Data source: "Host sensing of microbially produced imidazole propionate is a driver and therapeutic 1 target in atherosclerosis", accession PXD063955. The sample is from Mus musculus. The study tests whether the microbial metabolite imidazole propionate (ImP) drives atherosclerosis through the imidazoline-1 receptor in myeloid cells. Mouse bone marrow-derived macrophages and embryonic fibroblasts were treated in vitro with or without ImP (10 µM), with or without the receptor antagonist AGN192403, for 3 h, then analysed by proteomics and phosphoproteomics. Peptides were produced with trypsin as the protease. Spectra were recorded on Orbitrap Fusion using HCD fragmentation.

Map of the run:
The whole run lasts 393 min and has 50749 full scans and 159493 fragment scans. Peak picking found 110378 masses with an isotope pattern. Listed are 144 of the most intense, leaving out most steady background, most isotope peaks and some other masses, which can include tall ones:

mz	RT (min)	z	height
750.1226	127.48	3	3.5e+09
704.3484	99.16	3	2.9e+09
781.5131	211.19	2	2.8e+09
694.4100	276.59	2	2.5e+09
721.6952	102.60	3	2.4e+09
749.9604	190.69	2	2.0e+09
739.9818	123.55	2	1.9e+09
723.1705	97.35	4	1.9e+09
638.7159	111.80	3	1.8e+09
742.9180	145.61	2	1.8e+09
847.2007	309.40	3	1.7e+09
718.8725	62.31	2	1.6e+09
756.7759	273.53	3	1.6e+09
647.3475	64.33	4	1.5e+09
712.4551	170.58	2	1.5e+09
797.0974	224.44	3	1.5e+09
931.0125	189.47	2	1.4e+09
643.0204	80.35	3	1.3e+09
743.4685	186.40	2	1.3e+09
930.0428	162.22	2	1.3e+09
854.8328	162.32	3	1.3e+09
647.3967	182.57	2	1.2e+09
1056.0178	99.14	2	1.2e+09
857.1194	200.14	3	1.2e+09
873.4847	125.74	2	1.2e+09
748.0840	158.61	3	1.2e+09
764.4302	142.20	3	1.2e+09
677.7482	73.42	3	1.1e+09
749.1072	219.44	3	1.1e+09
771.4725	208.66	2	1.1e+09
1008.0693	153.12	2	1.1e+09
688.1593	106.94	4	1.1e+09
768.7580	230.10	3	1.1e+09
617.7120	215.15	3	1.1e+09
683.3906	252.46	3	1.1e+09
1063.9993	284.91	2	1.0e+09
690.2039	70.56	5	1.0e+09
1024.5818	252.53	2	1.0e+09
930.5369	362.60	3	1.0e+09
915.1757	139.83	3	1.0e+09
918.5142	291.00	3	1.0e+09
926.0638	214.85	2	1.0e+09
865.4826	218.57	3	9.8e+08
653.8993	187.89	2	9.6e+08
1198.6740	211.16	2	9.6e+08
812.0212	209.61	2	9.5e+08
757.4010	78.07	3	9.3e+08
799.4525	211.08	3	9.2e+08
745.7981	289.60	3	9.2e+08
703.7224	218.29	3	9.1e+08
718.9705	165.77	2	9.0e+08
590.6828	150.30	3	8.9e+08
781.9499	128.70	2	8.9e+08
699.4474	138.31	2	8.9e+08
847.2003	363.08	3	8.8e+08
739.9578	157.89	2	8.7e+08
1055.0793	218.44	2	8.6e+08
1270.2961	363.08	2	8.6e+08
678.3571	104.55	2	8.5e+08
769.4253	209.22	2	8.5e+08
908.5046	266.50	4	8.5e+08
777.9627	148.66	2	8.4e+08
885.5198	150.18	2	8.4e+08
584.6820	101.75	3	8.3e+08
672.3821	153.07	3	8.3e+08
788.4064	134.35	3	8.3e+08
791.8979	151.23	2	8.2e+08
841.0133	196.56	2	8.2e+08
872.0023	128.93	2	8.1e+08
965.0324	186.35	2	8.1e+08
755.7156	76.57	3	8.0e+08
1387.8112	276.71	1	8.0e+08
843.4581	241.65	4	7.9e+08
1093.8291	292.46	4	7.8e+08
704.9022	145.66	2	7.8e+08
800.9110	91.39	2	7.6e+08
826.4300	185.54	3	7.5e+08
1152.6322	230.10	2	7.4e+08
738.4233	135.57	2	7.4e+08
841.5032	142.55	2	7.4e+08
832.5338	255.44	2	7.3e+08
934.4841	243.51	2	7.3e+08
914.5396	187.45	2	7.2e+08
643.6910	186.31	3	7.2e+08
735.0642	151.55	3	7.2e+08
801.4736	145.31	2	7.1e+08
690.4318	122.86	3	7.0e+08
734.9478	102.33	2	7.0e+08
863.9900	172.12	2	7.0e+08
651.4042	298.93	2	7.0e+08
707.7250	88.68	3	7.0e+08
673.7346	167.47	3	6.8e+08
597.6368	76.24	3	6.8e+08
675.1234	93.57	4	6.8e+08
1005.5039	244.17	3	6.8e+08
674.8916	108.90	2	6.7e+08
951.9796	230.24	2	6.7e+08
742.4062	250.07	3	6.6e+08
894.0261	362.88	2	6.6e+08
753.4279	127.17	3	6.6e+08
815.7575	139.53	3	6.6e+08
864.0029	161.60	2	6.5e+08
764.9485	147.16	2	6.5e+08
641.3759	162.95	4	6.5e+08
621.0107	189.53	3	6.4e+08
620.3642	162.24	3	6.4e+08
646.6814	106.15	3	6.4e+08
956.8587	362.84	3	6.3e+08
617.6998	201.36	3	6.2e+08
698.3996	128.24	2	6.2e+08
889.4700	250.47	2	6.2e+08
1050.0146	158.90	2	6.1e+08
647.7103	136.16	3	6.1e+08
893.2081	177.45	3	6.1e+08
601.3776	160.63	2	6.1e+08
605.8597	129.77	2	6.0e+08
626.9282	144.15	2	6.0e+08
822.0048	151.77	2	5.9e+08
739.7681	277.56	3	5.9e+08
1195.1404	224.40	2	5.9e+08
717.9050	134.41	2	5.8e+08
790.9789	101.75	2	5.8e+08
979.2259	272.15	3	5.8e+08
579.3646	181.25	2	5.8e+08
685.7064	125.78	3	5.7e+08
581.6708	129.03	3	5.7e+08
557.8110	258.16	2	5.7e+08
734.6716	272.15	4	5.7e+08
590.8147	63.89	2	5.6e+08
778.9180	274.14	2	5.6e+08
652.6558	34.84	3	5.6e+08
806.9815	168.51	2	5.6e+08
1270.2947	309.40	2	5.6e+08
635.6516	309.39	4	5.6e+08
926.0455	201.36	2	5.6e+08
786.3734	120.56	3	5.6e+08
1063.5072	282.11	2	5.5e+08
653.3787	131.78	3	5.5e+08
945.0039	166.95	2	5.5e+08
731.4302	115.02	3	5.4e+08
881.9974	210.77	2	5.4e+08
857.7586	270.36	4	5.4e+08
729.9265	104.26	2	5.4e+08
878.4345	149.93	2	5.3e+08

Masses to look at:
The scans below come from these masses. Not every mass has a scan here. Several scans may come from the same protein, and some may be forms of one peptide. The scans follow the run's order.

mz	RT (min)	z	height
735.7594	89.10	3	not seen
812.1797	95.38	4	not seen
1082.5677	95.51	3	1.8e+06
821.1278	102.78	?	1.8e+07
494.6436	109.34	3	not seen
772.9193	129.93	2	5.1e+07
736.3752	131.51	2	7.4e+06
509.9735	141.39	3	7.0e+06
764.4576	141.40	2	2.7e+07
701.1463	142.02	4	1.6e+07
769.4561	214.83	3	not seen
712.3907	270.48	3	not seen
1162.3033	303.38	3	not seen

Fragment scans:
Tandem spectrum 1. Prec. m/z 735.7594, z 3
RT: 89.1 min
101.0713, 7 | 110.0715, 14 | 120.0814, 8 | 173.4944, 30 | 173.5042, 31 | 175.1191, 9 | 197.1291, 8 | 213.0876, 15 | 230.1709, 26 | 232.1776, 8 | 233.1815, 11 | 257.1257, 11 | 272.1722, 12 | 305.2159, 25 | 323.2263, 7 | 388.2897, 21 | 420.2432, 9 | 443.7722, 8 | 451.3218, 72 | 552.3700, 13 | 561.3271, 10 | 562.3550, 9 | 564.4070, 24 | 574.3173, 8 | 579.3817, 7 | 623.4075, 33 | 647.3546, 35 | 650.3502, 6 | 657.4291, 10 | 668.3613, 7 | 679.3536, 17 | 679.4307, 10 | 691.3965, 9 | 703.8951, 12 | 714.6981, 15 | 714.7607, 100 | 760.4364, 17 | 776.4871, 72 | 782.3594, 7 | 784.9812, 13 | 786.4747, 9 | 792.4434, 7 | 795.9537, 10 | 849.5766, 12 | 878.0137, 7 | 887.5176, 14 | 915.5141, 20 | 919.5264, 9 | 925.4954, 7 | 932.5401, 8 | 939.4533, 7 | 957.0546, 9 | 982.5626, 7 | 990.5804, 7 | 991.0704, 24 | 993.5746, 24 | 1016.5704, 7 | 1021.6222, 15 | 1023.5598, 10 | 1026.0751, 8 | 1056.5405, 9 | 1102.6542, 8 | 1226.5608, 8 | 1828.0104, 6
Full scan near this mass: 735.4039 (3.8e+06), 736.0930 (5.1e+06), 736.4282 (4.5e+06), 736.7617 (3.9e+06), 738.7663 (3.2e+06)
Assigned peaks: nothing assigned
Plausible peptides: no peptide assigned

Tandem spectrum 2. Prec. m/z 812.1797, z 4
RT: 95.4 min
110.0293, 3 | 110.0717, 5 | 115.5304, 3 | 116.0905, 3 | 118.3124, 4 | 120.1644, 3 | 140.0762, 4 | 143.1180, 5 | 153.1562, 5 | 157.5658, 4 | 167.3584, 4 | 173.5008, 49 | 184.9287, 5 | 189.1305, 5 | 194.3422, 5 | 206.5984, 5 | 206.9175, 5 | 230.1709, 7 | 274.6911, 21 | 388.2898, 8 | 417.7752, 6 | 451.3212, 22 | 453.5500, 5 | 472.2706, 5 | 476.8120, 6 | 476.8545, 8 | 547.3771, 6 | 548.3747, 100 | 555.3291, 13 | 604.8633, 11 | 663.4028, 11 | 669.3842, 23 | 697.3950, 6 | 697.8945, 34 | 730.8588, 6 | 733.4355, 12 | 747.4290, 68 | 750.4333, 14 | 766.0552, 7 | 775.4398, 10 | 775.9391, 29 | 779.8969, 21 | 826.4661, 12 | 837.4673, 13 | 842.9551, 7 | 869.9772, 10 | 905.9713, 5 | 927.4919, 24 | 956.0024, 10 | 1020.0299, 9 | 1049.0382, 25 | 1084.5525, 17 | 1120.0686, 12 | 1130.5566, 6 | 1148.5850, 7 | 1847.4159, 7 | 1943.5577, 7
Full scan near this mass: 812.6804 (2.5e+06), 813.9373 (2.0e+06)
Assigned peaks: 451.3212: y(1) +K[TMTpro]; 548.3747: y(2) +P; 274.6911: y(2)(2+); 663.4028: y(3) +D; 750.4333: y(4) +S; 837.4673: y(5) +S; 555.3291: b(4)(2+); 604.8633: b(5)(2+) +V; 669.3842: b(6)(2+) +E; 697.8945: b(7)(2+) +G; 747.4290: b(8)(2+) +V; 775.9391: b(9)(2+) +G; 826.4661: b(10)(2+) +T; 869.9772: b(11)(2+) +S; 927.4919: b(12)(2+) +D; 956.0024: b(13)(2+) +G; 1049.0382: b(15)(2+) +EG; 1084.5525: b(16)(2+) +A; 1120.0686: b(17)(2+) +A; 1148.5850: b(18)(2+) +G
Plausible peptides:
  [TMTpro]-QK[TMTpro]EDVEGVGTSDGEGAAGLSSDPK[TMTpro] [99%]

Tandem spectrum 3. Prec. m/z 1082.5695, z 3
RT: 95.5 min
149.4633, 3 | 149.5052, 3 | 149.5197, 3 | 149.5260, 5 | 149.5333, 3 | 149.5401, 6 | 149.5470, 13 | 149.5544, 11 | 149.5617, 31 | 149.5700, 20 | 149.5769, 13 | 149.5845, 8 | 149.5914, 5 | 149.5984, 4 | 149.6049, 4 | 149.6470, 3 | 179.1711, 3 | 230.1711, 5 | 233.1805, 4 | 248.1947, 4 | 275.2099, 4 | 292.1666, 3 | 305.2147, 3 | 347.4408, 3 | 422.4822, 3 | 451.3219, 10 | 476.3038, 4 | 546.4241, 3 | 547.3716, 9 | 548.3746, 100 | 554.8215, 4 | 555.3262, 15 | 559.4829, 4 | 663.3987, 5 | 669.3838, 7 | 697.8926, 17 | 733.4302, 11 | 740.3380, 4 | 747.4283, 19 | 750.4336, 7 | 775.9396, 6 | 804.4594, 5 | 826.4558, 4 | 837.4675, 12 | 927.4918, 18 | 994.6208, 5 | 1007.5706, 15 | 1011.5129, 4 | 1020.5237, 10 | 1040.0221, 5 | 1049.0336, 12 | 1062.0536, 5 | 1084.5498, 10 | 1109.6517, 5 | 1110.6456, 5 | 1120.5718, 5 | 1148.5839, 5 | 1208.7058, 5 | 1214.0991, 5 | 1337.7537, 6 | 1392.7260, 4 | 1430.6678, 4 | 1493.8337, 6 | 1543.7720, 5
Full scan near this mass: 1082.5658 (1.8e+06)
Same neutral mass as scan 2, in a different charge state and at about the same time. Shared peaks include scan 2's b(15)(2+), b(16)(2+), b(18)(2+), y(1), y(2), y(3), y(4) and y(5).
Assigned peaks: 451.3219: y(1) +K[TMTpro]; 548.3746: y(2) +P; 663.3987: y(3) +D; 750.4336: y(4) +S; 837.4675: y(5) +S; 1007.5706: y(7) +GL; 1392.7260: y(12); 994.6208: b(3) +[TMTpro]-QK[TMTpro]E; 1109.6517: b(4) +D; 555.3262: b(4)(2+); 1208.7058: b(5) +V; 1337.7537: b(6) +E; 669.3838: b(6)(2+); 697.8926: b(7)(2+) +G; 1493.8337: b(8) +V; 747.4283: b(8)(2+); 775.9396: b(9)(2+) +G; 826.4558: b(10)(2+) +T; 927.4918: b(12)(2+) +SD; 1020.5237: b(14)(2+) +GE; 1049.0336: b(15)(2+) +G; 1084.5498: b(16)(2+) +A; 1148.5839: b(18)(2+) +AG; 1011.5129: b(14)-18(2+); 1040.0221: b(15)-18(2+); 305.2147: intact tag; 1110.6456: b(4)+i
Plausible peptides:
  [TMTpro]-QK[TMTpro]EDVEGVGTSDGEGAAGLSSDPK[TMTpro] [99%]

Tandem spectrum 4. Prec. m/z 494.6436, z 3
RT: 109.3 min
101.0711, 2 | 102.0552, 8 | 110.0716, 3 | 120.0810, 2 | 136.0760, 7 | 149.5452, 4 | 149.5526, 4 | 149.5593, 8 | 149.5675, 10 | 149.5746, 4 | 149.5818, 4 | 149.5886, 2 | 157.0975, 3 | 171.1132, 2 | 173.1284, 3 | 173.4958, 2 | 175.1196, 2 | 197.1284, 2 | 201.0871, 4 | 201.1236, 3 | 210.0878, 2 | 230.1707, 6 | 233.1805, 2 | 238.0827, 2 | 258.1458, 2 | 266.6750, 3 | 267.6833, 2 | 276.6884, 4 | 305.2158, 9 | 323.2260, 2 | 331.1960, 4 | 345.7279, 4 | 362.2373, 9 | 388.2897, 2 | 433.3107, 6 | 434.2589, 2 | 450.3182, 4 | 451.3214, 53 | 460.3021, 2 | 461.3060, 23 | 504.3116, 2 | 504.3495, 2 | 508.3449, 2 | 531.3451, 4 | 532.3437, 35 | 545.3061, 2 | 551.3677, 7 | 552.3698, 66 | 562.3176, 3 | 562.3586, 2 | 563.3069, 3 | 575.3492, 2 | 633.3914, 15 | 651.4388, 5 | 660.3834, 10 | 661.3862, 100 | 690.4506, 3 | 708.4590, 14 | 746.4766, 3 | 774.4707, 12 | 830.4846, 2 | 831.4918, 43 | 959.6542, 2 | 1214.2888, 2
Assigned peaks: 451.3214: y(1) +K[TMTpro]; 552.3698: y(2) +T; 276.6884: y(2)(2+); 651.4388: y(3) +V; 708.4590: y(4) +G; 362.2373: b(1) +[TMTpro]-G; 461.3060: b(2) +V; 532.3437: b(3) +A; 661.3862: b(4) +E; 774.4707: b(5) +L; 831.4918: b(6) +G; 267.6833: y(2)-18(2+); 690.4506: y(4)-18; 345.7279: y(4)-18(2+); 433.3107: a(2); 504.3495: a(3); 633.3914: a(4); 746.4766: a(5); 157.0975: internal-GV; 171.1132: internal-VA; 173.1284: internal-VT-28; 201.0871: internal-AE; 201.1236: internal-VT; 258.1458: internal-GVT; 102.0552: imm(E); 305.2158: intact tag
Plausible peptides:
  [TMTpro]-GVAELGVTK[TMTpro] [99%]

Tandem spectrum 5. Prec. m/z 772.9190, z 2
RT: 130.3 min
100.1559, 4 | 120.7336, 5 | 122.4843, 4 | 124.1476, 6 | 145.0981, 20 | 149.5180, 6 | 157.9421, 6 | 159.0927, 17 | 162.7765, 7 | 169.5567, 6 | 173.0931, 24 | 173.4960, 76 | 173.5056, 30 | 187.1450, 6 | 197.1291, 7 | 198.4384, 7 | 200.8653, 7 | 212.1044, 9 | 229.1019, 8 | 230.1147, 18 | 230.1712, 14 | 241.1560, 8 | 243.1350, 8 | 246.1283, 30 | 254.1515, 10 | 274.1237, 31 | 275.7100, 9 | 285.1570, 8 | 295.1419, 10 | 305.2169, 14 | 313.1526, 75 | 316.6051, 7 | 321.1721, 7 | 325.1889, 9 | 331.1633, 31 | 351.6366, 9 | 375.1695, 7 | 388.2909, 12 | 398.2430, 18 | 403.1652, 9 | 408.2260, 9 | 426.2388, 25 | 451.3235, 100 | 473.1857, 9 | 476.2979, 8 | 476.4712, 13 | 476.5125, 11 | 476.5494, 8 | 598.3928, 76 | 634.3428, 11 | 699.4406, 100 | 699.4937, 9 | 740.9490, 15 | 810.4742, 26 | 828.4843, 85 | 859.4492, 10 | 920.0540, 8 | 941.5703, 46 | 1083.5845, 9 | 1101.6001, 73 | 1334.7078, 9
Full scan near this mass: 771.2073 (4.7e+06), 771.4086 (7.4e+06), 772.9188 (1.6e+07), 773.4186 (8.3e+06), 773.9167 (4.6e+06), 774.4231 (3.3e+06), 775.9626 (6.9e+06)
Assigned peaks: 451.3235: y(1) +K[TMTpro]; 598.3928: y(2) +F; 699.4406: y(3) +T; 828.4843: y(4) +E; 941.5703: y(5) +L; 1101.6001: y(6) +C[Carbamidomethyl]; 173.0931: b(2) +TA; 230.1147: b(3) +G; 331.1633: b(4) +T; 810.4742: y(4)-18; 1083.5845: y(6)-18; 212.1044: b(3)-18; 313.1526: b(4)-18; 426.2388: b(5)-18; 145.0981: a(2); 243.1350: internal-LE; 246.1283: internal-IC[Carbamidomethyl]-28; 274.1237: internal-IC[Carbamidomethyl]; 375.1695: internal-TIC[Carbamidomethyl]; 403.1652: internal-C[Carbamidomethyl]LE; 305.2169: intact tag
Plausible peptides:
  TAGTIC[Carbamidomethyl]LETFK[TMTpro] [99%]

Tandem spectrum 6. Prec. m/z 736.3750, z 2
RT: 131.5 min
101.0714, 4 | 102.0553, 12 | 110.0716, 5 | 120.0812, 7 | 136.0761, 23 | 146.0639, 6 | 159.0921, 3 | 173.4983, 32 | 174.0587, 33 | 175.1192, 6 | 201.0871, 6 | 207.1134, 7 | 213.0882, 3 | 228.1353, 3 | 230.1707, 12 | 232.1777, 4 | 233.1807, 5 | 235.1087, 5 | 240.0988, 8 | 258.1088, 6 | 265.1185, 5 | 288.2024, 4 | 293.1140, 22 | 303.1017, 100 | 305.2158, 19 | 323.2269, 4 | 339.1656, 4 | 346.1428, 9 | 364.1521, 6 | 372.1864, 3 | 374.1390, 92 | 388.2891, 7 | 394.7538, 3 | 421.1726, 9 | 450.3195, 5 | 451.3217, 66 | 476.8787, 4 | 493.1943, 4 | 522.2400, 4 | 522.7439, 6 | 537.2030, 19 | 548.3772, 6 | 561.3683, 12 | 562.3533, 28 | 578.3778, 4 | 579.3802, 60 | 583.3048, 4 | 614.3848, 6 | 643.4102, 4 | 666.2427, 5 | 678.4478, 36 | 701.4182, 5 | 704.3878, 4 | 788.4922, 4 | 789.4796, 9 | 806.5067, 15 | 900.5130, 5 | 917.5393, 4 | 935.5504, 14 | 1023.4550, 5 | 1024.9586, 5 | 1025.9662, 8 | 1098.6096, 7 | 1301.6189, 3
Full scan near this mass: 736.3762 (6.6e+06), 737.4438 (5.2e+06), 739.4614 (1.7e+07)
Assigned peaks: 451.3217: y(1) +K[TMTpro]; 579.3802: y(2) +Q; 678.4478: y(3) +V; 806.5067: y(4) +Q; 935.5504: y(5) +E; 1098.6096: y(6) +Y; 174.0587: b(1) +[Acetyl]-M; 303.1017: b(2) +E; 374.1390: b(3) +A; 537.2030: b(4) +Y; 666.2427: b(5) +E; 561.3683: y(2)-18; 562.3533: y(2)-17; 788.4922: y(4)-18; 789.4796: y(4)-17; 917.5393: y(5)-18; 146.0639: a(1); 346.1428: a(3); 201.0871: internal-EA; 207.1134: internal-AY-28; 228.1353: internal-QV; 235.1087: internal-AY; 240.0988: internal-EQ-18; 258.1088: internal-EQ; 265.1185: internal-YE-28; 293.1140: internal-YE; 364.1521: internal-EAY; 421.1726: internal-YEQ; 493.1943: internal-EAYE; 101.0714: imm(Q); 102.0553: imm(E); 136.0761: imm(Y); 305.2158: intact tag
Plausible peptides:
  [Acetyl]-MEAYEQVQK[TMTpro] [99%]

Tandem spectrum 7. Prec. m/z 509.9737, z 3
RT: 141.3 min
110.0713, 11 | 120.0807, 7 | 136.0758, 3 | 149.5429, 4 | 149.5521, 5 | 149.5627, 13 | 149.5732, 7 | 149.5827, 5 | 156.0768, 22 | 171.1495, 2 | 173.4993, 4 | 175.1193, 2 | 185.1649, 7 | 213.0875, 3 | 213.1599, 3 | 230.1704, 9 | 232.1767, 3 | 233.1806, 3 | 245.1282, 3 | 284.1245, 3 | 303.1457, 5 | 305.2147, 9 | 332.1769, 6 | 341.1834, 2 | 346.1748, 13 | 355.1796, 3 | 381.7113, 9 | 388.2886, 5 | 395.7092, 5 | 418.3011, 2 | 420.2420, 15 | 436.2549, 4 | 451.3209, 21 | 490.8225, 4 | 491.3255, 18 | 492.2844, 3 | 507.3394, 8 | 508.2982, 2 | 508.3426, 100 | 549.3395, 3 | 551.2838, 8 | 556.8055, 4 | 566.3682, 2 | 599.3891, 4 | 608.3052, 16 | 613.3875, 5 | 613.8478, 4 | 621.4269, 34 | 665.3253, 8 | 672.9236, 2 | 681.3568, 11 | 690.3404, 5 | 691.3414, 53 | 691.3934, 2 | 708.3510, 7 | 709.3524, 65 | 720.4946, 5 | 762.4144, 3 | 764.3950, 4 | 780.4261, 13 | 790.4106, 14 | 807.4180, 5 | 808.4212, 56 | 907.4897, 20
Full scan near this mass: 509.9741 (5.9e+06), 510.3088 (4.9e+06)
Assigned peaks: 451.3209: y(1) +K[TMTpro]; 508.3426: y(2) +G; 621.4269: y(3) +L; 720.4946: y(4) +V; 420.2420: b(1) +[TMTpro]-D; 551.2838: b(2) +M; 608.3052: b(3) +G; 709.3524: b(4) +T; 808.4212: b(5) +V; 907.4897: b(6) +V; 691.3414: b(4)-18; 790.4106: b(5)-18; 681.3568: a(4); 780.4261: a(5); 185.1649: internal-VL-28; 213.1599: internal-VL; 305.2147: intact tag
Plausible peptides:
  [TMTpro]-DMGTVVLGK[TMTpro] [99%]

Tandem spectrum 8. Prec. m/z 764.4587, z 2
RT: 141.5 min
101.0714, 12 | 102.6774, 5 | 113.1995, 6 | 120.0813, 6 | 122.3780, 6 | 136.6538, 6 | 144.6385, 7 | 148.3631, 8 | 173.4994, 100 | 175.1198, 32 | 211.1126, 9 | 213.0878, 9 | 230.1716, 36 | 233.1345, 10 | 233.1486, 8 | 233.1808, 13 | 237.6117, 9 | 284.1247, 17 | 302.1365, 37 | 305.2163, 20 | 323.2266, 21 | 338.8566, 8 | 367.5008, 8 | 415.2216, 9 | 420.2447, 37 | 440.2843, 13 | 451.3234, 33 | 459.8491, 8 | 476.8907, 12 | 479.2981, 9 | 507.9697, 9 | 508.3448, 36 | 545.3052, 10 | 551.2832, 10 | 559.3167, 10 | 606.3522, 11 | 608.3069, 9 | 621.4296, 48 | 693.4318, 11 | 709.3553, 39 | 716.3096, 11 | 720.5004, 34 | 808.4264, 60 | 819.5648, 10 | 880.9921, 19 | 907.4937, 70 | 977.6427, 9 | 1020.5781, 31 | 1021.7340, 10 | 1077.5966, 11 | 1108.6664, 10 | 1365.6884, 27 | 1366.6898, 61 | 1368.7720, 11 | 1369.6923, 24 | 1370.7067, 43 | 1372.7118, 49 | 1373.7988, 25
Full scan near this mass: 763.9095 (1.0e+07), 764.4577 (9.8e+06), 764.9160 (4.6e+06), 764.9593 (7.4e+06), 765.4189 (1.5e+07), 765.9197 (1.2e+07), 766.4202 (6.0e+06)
The same neutral mass as scan 7, in a different charge state and at about the same time. The peaks in common include scan 7's b(3), b(4), b(5), b(6), y(1), y(2), y(3) and y(4).
Assigned peaks: 451.3234: y(1) +K[TMTpro]; 508.3448: y(2) +G; 621.4296: y(3) +L; 720.5004: y(4) +V; 819.5648: y(5) +V; 977.6427: y(7) +GT; 420.2447: b(1) +[TMTpro]-D; 551.2832: b(2) +M; 608.3069: b(3) +G; 709.3553: b(4) +T; 808.4264: b(5) +V; 907.4937: b(6) +V; 1020.5781: b(7) +L; 1077.5966: b(8) +G; 305.2163: intact tag
Plausible peptides:
  [TMTpro]-DMGTVVLGK[TMTpro] [99%]

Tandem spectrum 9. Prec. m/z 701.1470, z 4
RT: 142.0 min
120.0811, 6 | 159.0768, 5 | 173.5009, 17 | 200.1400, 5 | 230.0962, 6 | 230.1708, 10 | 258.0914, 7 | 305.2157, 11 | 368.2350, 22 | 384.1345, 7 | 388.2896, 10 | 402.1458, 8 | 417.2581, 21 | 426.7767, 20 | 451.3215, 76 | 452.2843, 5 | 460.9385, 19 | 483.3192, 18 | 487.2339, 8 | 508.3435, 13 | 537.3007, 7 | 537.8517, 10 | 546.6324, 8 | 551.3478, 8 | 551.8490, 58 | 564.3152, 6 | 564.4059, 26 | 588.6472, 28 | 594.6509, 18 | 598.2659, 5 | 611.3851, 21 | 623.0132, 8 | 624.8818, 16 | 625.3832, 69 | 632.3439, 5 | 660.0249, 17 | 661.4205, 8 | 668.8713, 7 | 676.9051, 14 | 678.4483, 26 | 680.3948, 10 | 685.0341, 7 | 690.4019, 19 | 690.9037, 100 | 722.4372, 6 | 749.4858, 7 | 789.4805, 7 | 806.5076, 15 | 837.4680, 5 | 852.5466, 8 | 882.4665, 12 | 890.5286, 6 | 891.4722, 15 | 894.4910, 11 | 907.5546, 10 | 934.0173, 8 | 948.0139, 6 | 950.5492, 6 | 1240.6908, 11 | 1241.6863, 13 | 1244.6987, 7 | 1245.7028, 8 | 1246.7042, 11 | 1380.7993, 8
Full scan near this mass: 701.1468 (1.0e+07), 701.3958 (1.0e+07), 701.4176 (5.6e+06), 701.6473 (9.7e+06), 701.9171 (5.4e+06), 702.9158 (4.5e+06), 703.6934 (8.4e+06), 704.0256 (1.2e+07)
Assigned peaks: 451.3215: y(1) +K[TMTpro]; 564.4059: y(2) +I; 678.4483: y(3) +N; 749.4858: y(4) +A; 806.5076: y(5) +G; 907.5546: y(6) +T; 852.5466: b(2) +[TMTpro]-K[TMTpro]D; 426.7767: b(2)(2+); 483.3192: b(3)(2+) +I; 551.8490: b(4)(2+) +H; 368.2350: b(4)(3+); 625.3832: b(5)(2+) +F; 417.2581: b(5)(3+); 1380.7993: b(6) +M; 690.9037: b(6)(2+); 460.9385: b(6)(3+); 546.6324: b(8)(3+) +PC[Carbamidomethyl]; 891.4722: b(10)(2+) +SG; 594.6509: b(10)(3+); 948.0139: b(11)(2+) +L; 632.3439: b(11)(3+); 685.0341: b(13)(3+) +TG; 661.4205: y(3)-17; 789.4805: y(5)-17; 890.5286: y(6)-17; 882.4665: b(10)-18(2+); 159.0768: internal-TG; 230.0962: internal-PC[Carbamidomethyl]-28; 258.0914: internal-PC[Carbamidomethyl]; 402.1458: internal-PC[Carbamidomethyl]SG; 120.0811: imm(F); 305.2157: intact tag
Plausible peptides:
  [TMTpro]-K[TMTpro]DIHFMPC[Carbamidomethyl]SGLTGANIK[TMTpro] [50%]
  [TMTpro]-K[TMTpro]DIHFMPC[Carbamidomethyl]SGLTGANLK[TMTpro] [50%]

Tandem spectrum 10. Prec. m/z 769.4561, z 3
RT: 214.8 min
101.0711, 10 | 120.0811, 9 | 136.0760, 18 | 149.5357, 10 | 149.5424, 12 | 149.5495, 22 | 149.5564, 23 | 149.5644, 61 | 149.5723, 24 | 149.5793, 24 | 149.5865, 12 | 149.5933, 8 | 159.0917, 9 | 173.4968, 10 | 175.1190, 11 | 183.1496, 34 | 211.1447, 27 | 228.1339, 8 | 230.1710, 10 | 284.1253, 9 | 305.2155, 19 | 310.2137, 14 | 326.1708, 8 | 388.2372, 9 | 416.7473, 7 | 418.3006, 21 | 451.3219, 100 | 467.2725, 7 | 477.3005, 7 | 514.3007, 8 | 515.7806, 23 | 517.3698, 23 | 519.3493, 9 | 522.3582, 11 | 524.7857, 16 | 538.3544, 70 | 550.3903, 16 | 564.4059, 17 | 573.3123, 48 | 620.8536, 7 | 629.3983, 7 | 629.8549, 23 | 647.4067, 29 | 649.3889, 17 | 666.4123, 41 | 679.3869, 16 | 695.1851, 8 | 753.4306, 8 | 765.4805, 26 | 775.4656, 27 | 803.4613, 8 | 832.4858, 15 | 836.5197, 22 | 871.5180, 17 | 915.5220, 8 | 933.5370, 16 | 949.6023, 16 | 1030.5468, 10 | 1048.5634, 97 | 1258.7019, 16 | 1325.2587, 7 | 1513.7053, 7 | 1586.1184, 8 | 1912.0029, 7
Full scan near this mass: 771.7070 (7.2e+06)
Assigned peaks: 451.3219: y(1) +K[TMTpro]; 538.3544: y(2) +S; 666.4123: y(3) +Q; 765.4805: y(4) +V; 836.5197: y(5) +A; 949.6023: y(6) +L; 418.3006: b(1) +[TMTpro]-I; 519.3493: b(2) +T; 647.4067: b(3) +Q; 775.4656: b(4) +Q; 832.4858: b(5) +G; 933.5370: b(6) +T; 1048.5634: b(7) +D; 1258.7019: b(9) +PL; 649.3889: y(3)-17; 629.3983: b(3)-18; 915.5220: b(6)-18; 1030.5468: b(7)-18; 183.1496: internal-PL-28; 211.1447: internal-PL; 228.1339: internal-VQ; 310.2137: internal-PLV; 326.1708: internal-DPL; 101.0711: imm(Q); 305.2155: intact tag
Plausible peptides:
  [TMTpro]-ITQQGTDPLVLAVQSK[TMTpro] [99%]

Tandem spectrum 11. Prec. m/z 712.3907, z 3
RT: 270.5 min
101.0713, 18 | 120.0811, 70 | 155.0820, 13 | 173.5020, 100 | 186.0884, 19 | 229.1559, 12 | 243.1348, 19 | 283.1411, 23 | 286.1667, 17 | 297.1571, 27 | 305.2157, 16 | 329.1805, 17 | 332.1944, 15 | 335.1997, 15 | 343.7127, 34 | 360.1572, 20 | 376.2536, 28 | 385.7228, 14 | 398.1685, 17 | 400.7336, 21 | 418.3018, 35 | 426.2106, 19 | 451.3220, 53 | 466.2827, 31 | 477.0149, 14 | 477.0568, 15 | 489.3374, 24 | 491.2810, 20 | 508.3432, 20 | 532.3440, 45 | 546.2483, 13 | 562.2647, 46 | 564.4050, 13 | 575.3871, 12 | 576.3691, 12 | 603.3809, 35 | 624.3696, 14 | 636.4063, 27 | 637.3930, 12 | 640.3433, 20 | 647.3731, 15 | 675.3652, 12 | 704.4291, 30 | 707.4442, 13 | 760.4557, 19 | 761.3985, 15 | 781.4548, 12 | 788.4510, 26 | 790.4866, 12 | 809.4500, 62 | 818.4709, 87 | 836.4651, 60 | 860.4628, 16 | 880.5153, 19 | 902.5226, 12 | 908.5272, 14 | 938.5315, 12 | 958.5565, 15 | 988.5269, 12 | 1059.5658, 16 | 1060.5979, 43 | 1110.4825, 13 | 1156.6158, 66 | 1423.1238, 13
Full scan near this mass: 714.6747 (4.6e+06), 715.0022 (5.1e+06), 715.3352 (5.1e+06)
Assigned peaks: 761.3985: y(6); 860.4628: y(7) +V; 988.5269: y(8) +Q; 1059.5658: y(9) +A; 1156.6158: y(10) +P; 376.2536: b(1) +[TMTpro]-A; 624.3696: b(3) +FT; 809.4500: b(5) +GQ; 908.5272: b(6) +V; 781.4548: a(5); 101.0713: imm(Q); 120.0811: imm(F); 305.2157: intact tag
Plausible peptides:
  [TMTpro]-AFTGQVAPAQVLEALC[Carbamidomethyl]R [99%]

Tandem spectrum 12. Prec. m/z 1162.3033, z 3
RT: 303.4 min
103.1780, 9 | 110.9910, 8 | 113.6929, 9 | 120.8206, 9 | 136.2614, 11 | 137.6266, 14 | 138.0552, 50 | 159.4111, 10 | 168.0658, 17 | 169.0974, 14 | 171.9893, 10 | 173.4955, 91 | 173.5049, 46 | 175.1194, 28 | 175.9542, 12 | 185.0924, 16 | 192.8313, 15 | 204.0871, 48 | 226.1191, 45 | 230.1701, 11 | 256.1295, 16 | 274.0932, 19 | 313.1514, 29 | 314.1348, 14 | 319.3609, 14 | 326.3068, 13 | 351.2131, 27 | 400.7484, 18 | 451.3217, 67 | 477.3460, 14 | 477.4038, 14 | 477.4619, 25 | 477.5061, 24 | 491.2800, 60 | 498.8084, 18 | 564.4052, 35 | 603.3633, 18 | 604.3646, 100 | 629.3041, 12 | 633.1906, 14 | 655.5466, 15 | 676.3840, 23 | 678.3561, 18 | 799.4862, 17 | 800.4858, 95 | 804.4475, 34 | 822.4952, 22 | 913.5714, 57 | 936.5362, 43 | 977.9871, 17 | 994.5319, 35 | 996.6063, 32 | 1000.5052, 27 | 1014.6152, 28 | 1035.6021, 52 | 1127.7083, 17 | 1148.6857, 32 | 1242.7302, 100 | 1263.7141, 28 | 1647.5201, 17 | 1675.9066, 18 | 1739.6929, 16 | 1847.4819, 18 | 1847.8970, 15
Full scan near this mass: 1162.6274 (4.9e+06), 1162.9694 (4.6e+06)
Assigned peaks: 451.3217: y(1) +K[TMTpro]; 564.4052: y(2) +L; 822.4952: y(4) +EE; 936.5362: y(5) +N; 1035.6021: y(6) +V; 1148.6857: y(7) +L; 1263.7141: y(8) +D; 1675.9066: y(12); 994.5319: y(15)(2+) +PQS; 491.2800: b(2) +[TMTpro]-AD; 604.3646: b(3) +L; 800.4858: b(5) +PV; 913.5714: b(6) +I; 1014.6152: b(7) +T; 1127.7083: b(8) +I; 1242.7302: b(9) +D; 996.6063: b(7)-18; 169.0974: internal-PA; 185.0924: internal-SP; 226.1191: internal-PQ; 256.1295: internal-PAS; 313.1514: internal-SPQ; 314.1348: internal-SPE
Plausible peptides:
  [TMTpro]-ADLPVITIDPASPQSPESVDLVNEELK[TMTpro] [99%]

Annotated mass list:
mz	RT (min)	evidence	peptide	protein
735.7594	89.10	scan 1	no label	-
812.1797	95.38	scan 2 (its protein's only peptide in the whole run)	[TMTpro]-QK[TMTpro]EDVEGVGTSDGEGAAGLSSDPK[TMTpro]	Cdc26 (rests on one peptide)
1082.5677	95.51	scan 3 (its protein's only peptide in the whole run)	[TMTpro]-QK[TMTpro]EDVEGVGTSDGEGAAGLSSDPK[TMTpro]	Cdc26 (rests on one peptide)
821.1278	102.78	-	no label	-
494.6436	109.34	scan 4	[TMTpro]-GVAELGVTK[TMTpro]	Fam32a
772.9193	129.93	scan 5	TAGTIC[Carbamidomethyl]LETFK[TMTpro]	Gspt1 (or a close relative)
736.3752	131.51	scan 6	[Acetyl]-MEAYEQVQK[TMTpro]	Fam32a
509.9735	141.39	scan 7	[TMTpro]-DMGTVVLGK[TMTpro]	Gspt1 (or a close relative)
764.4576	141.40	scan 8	[TMTpro]-DMGTVVLGK[TMTpro]	Gspt1 (or a close relative)
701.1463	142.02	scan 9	[TMTpro]-K[TMTpro]DIHFMPC[Carbamidomethyl]SGLTGANIK[TMTpro] (I or L uncertain)	Gspt1 (or a close relative)
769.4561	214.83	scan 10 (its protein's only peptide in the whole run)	[TMTpro]-ITQQGTDPLVLAVQSK[TMTpro]	Afap1 (rests on one peptide)
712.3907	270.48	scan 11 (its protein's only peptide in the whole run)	[TMTpro]-AFTGQVAPAQVLEALC[Carbamidomethyl]R	Haghl (rests on one peptide)
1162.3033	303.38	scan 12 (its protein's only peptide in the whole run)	[TMTpro]-ADLPVITIDPASPQSPESVDLVNEELK[TMTpro]	Slc9a1 (rests on one peptide)

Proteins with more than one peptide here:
- Scans 4 and 6: 2 peptides of Protein FAM32A (Fam32a, Q9CR80). These scans cover residues 1-9 and 16-24 of its 112 residues.
- Scans 5, 7, 8 and 9: 3 peptides of Eukaryotic peptide chain release factor GTP-binding subunit ERF3A (Gspt1, Q8R050). These scans cover residues 391-407, 449-457 and 596-606 of its 636 residues. Each could also come from a close relative.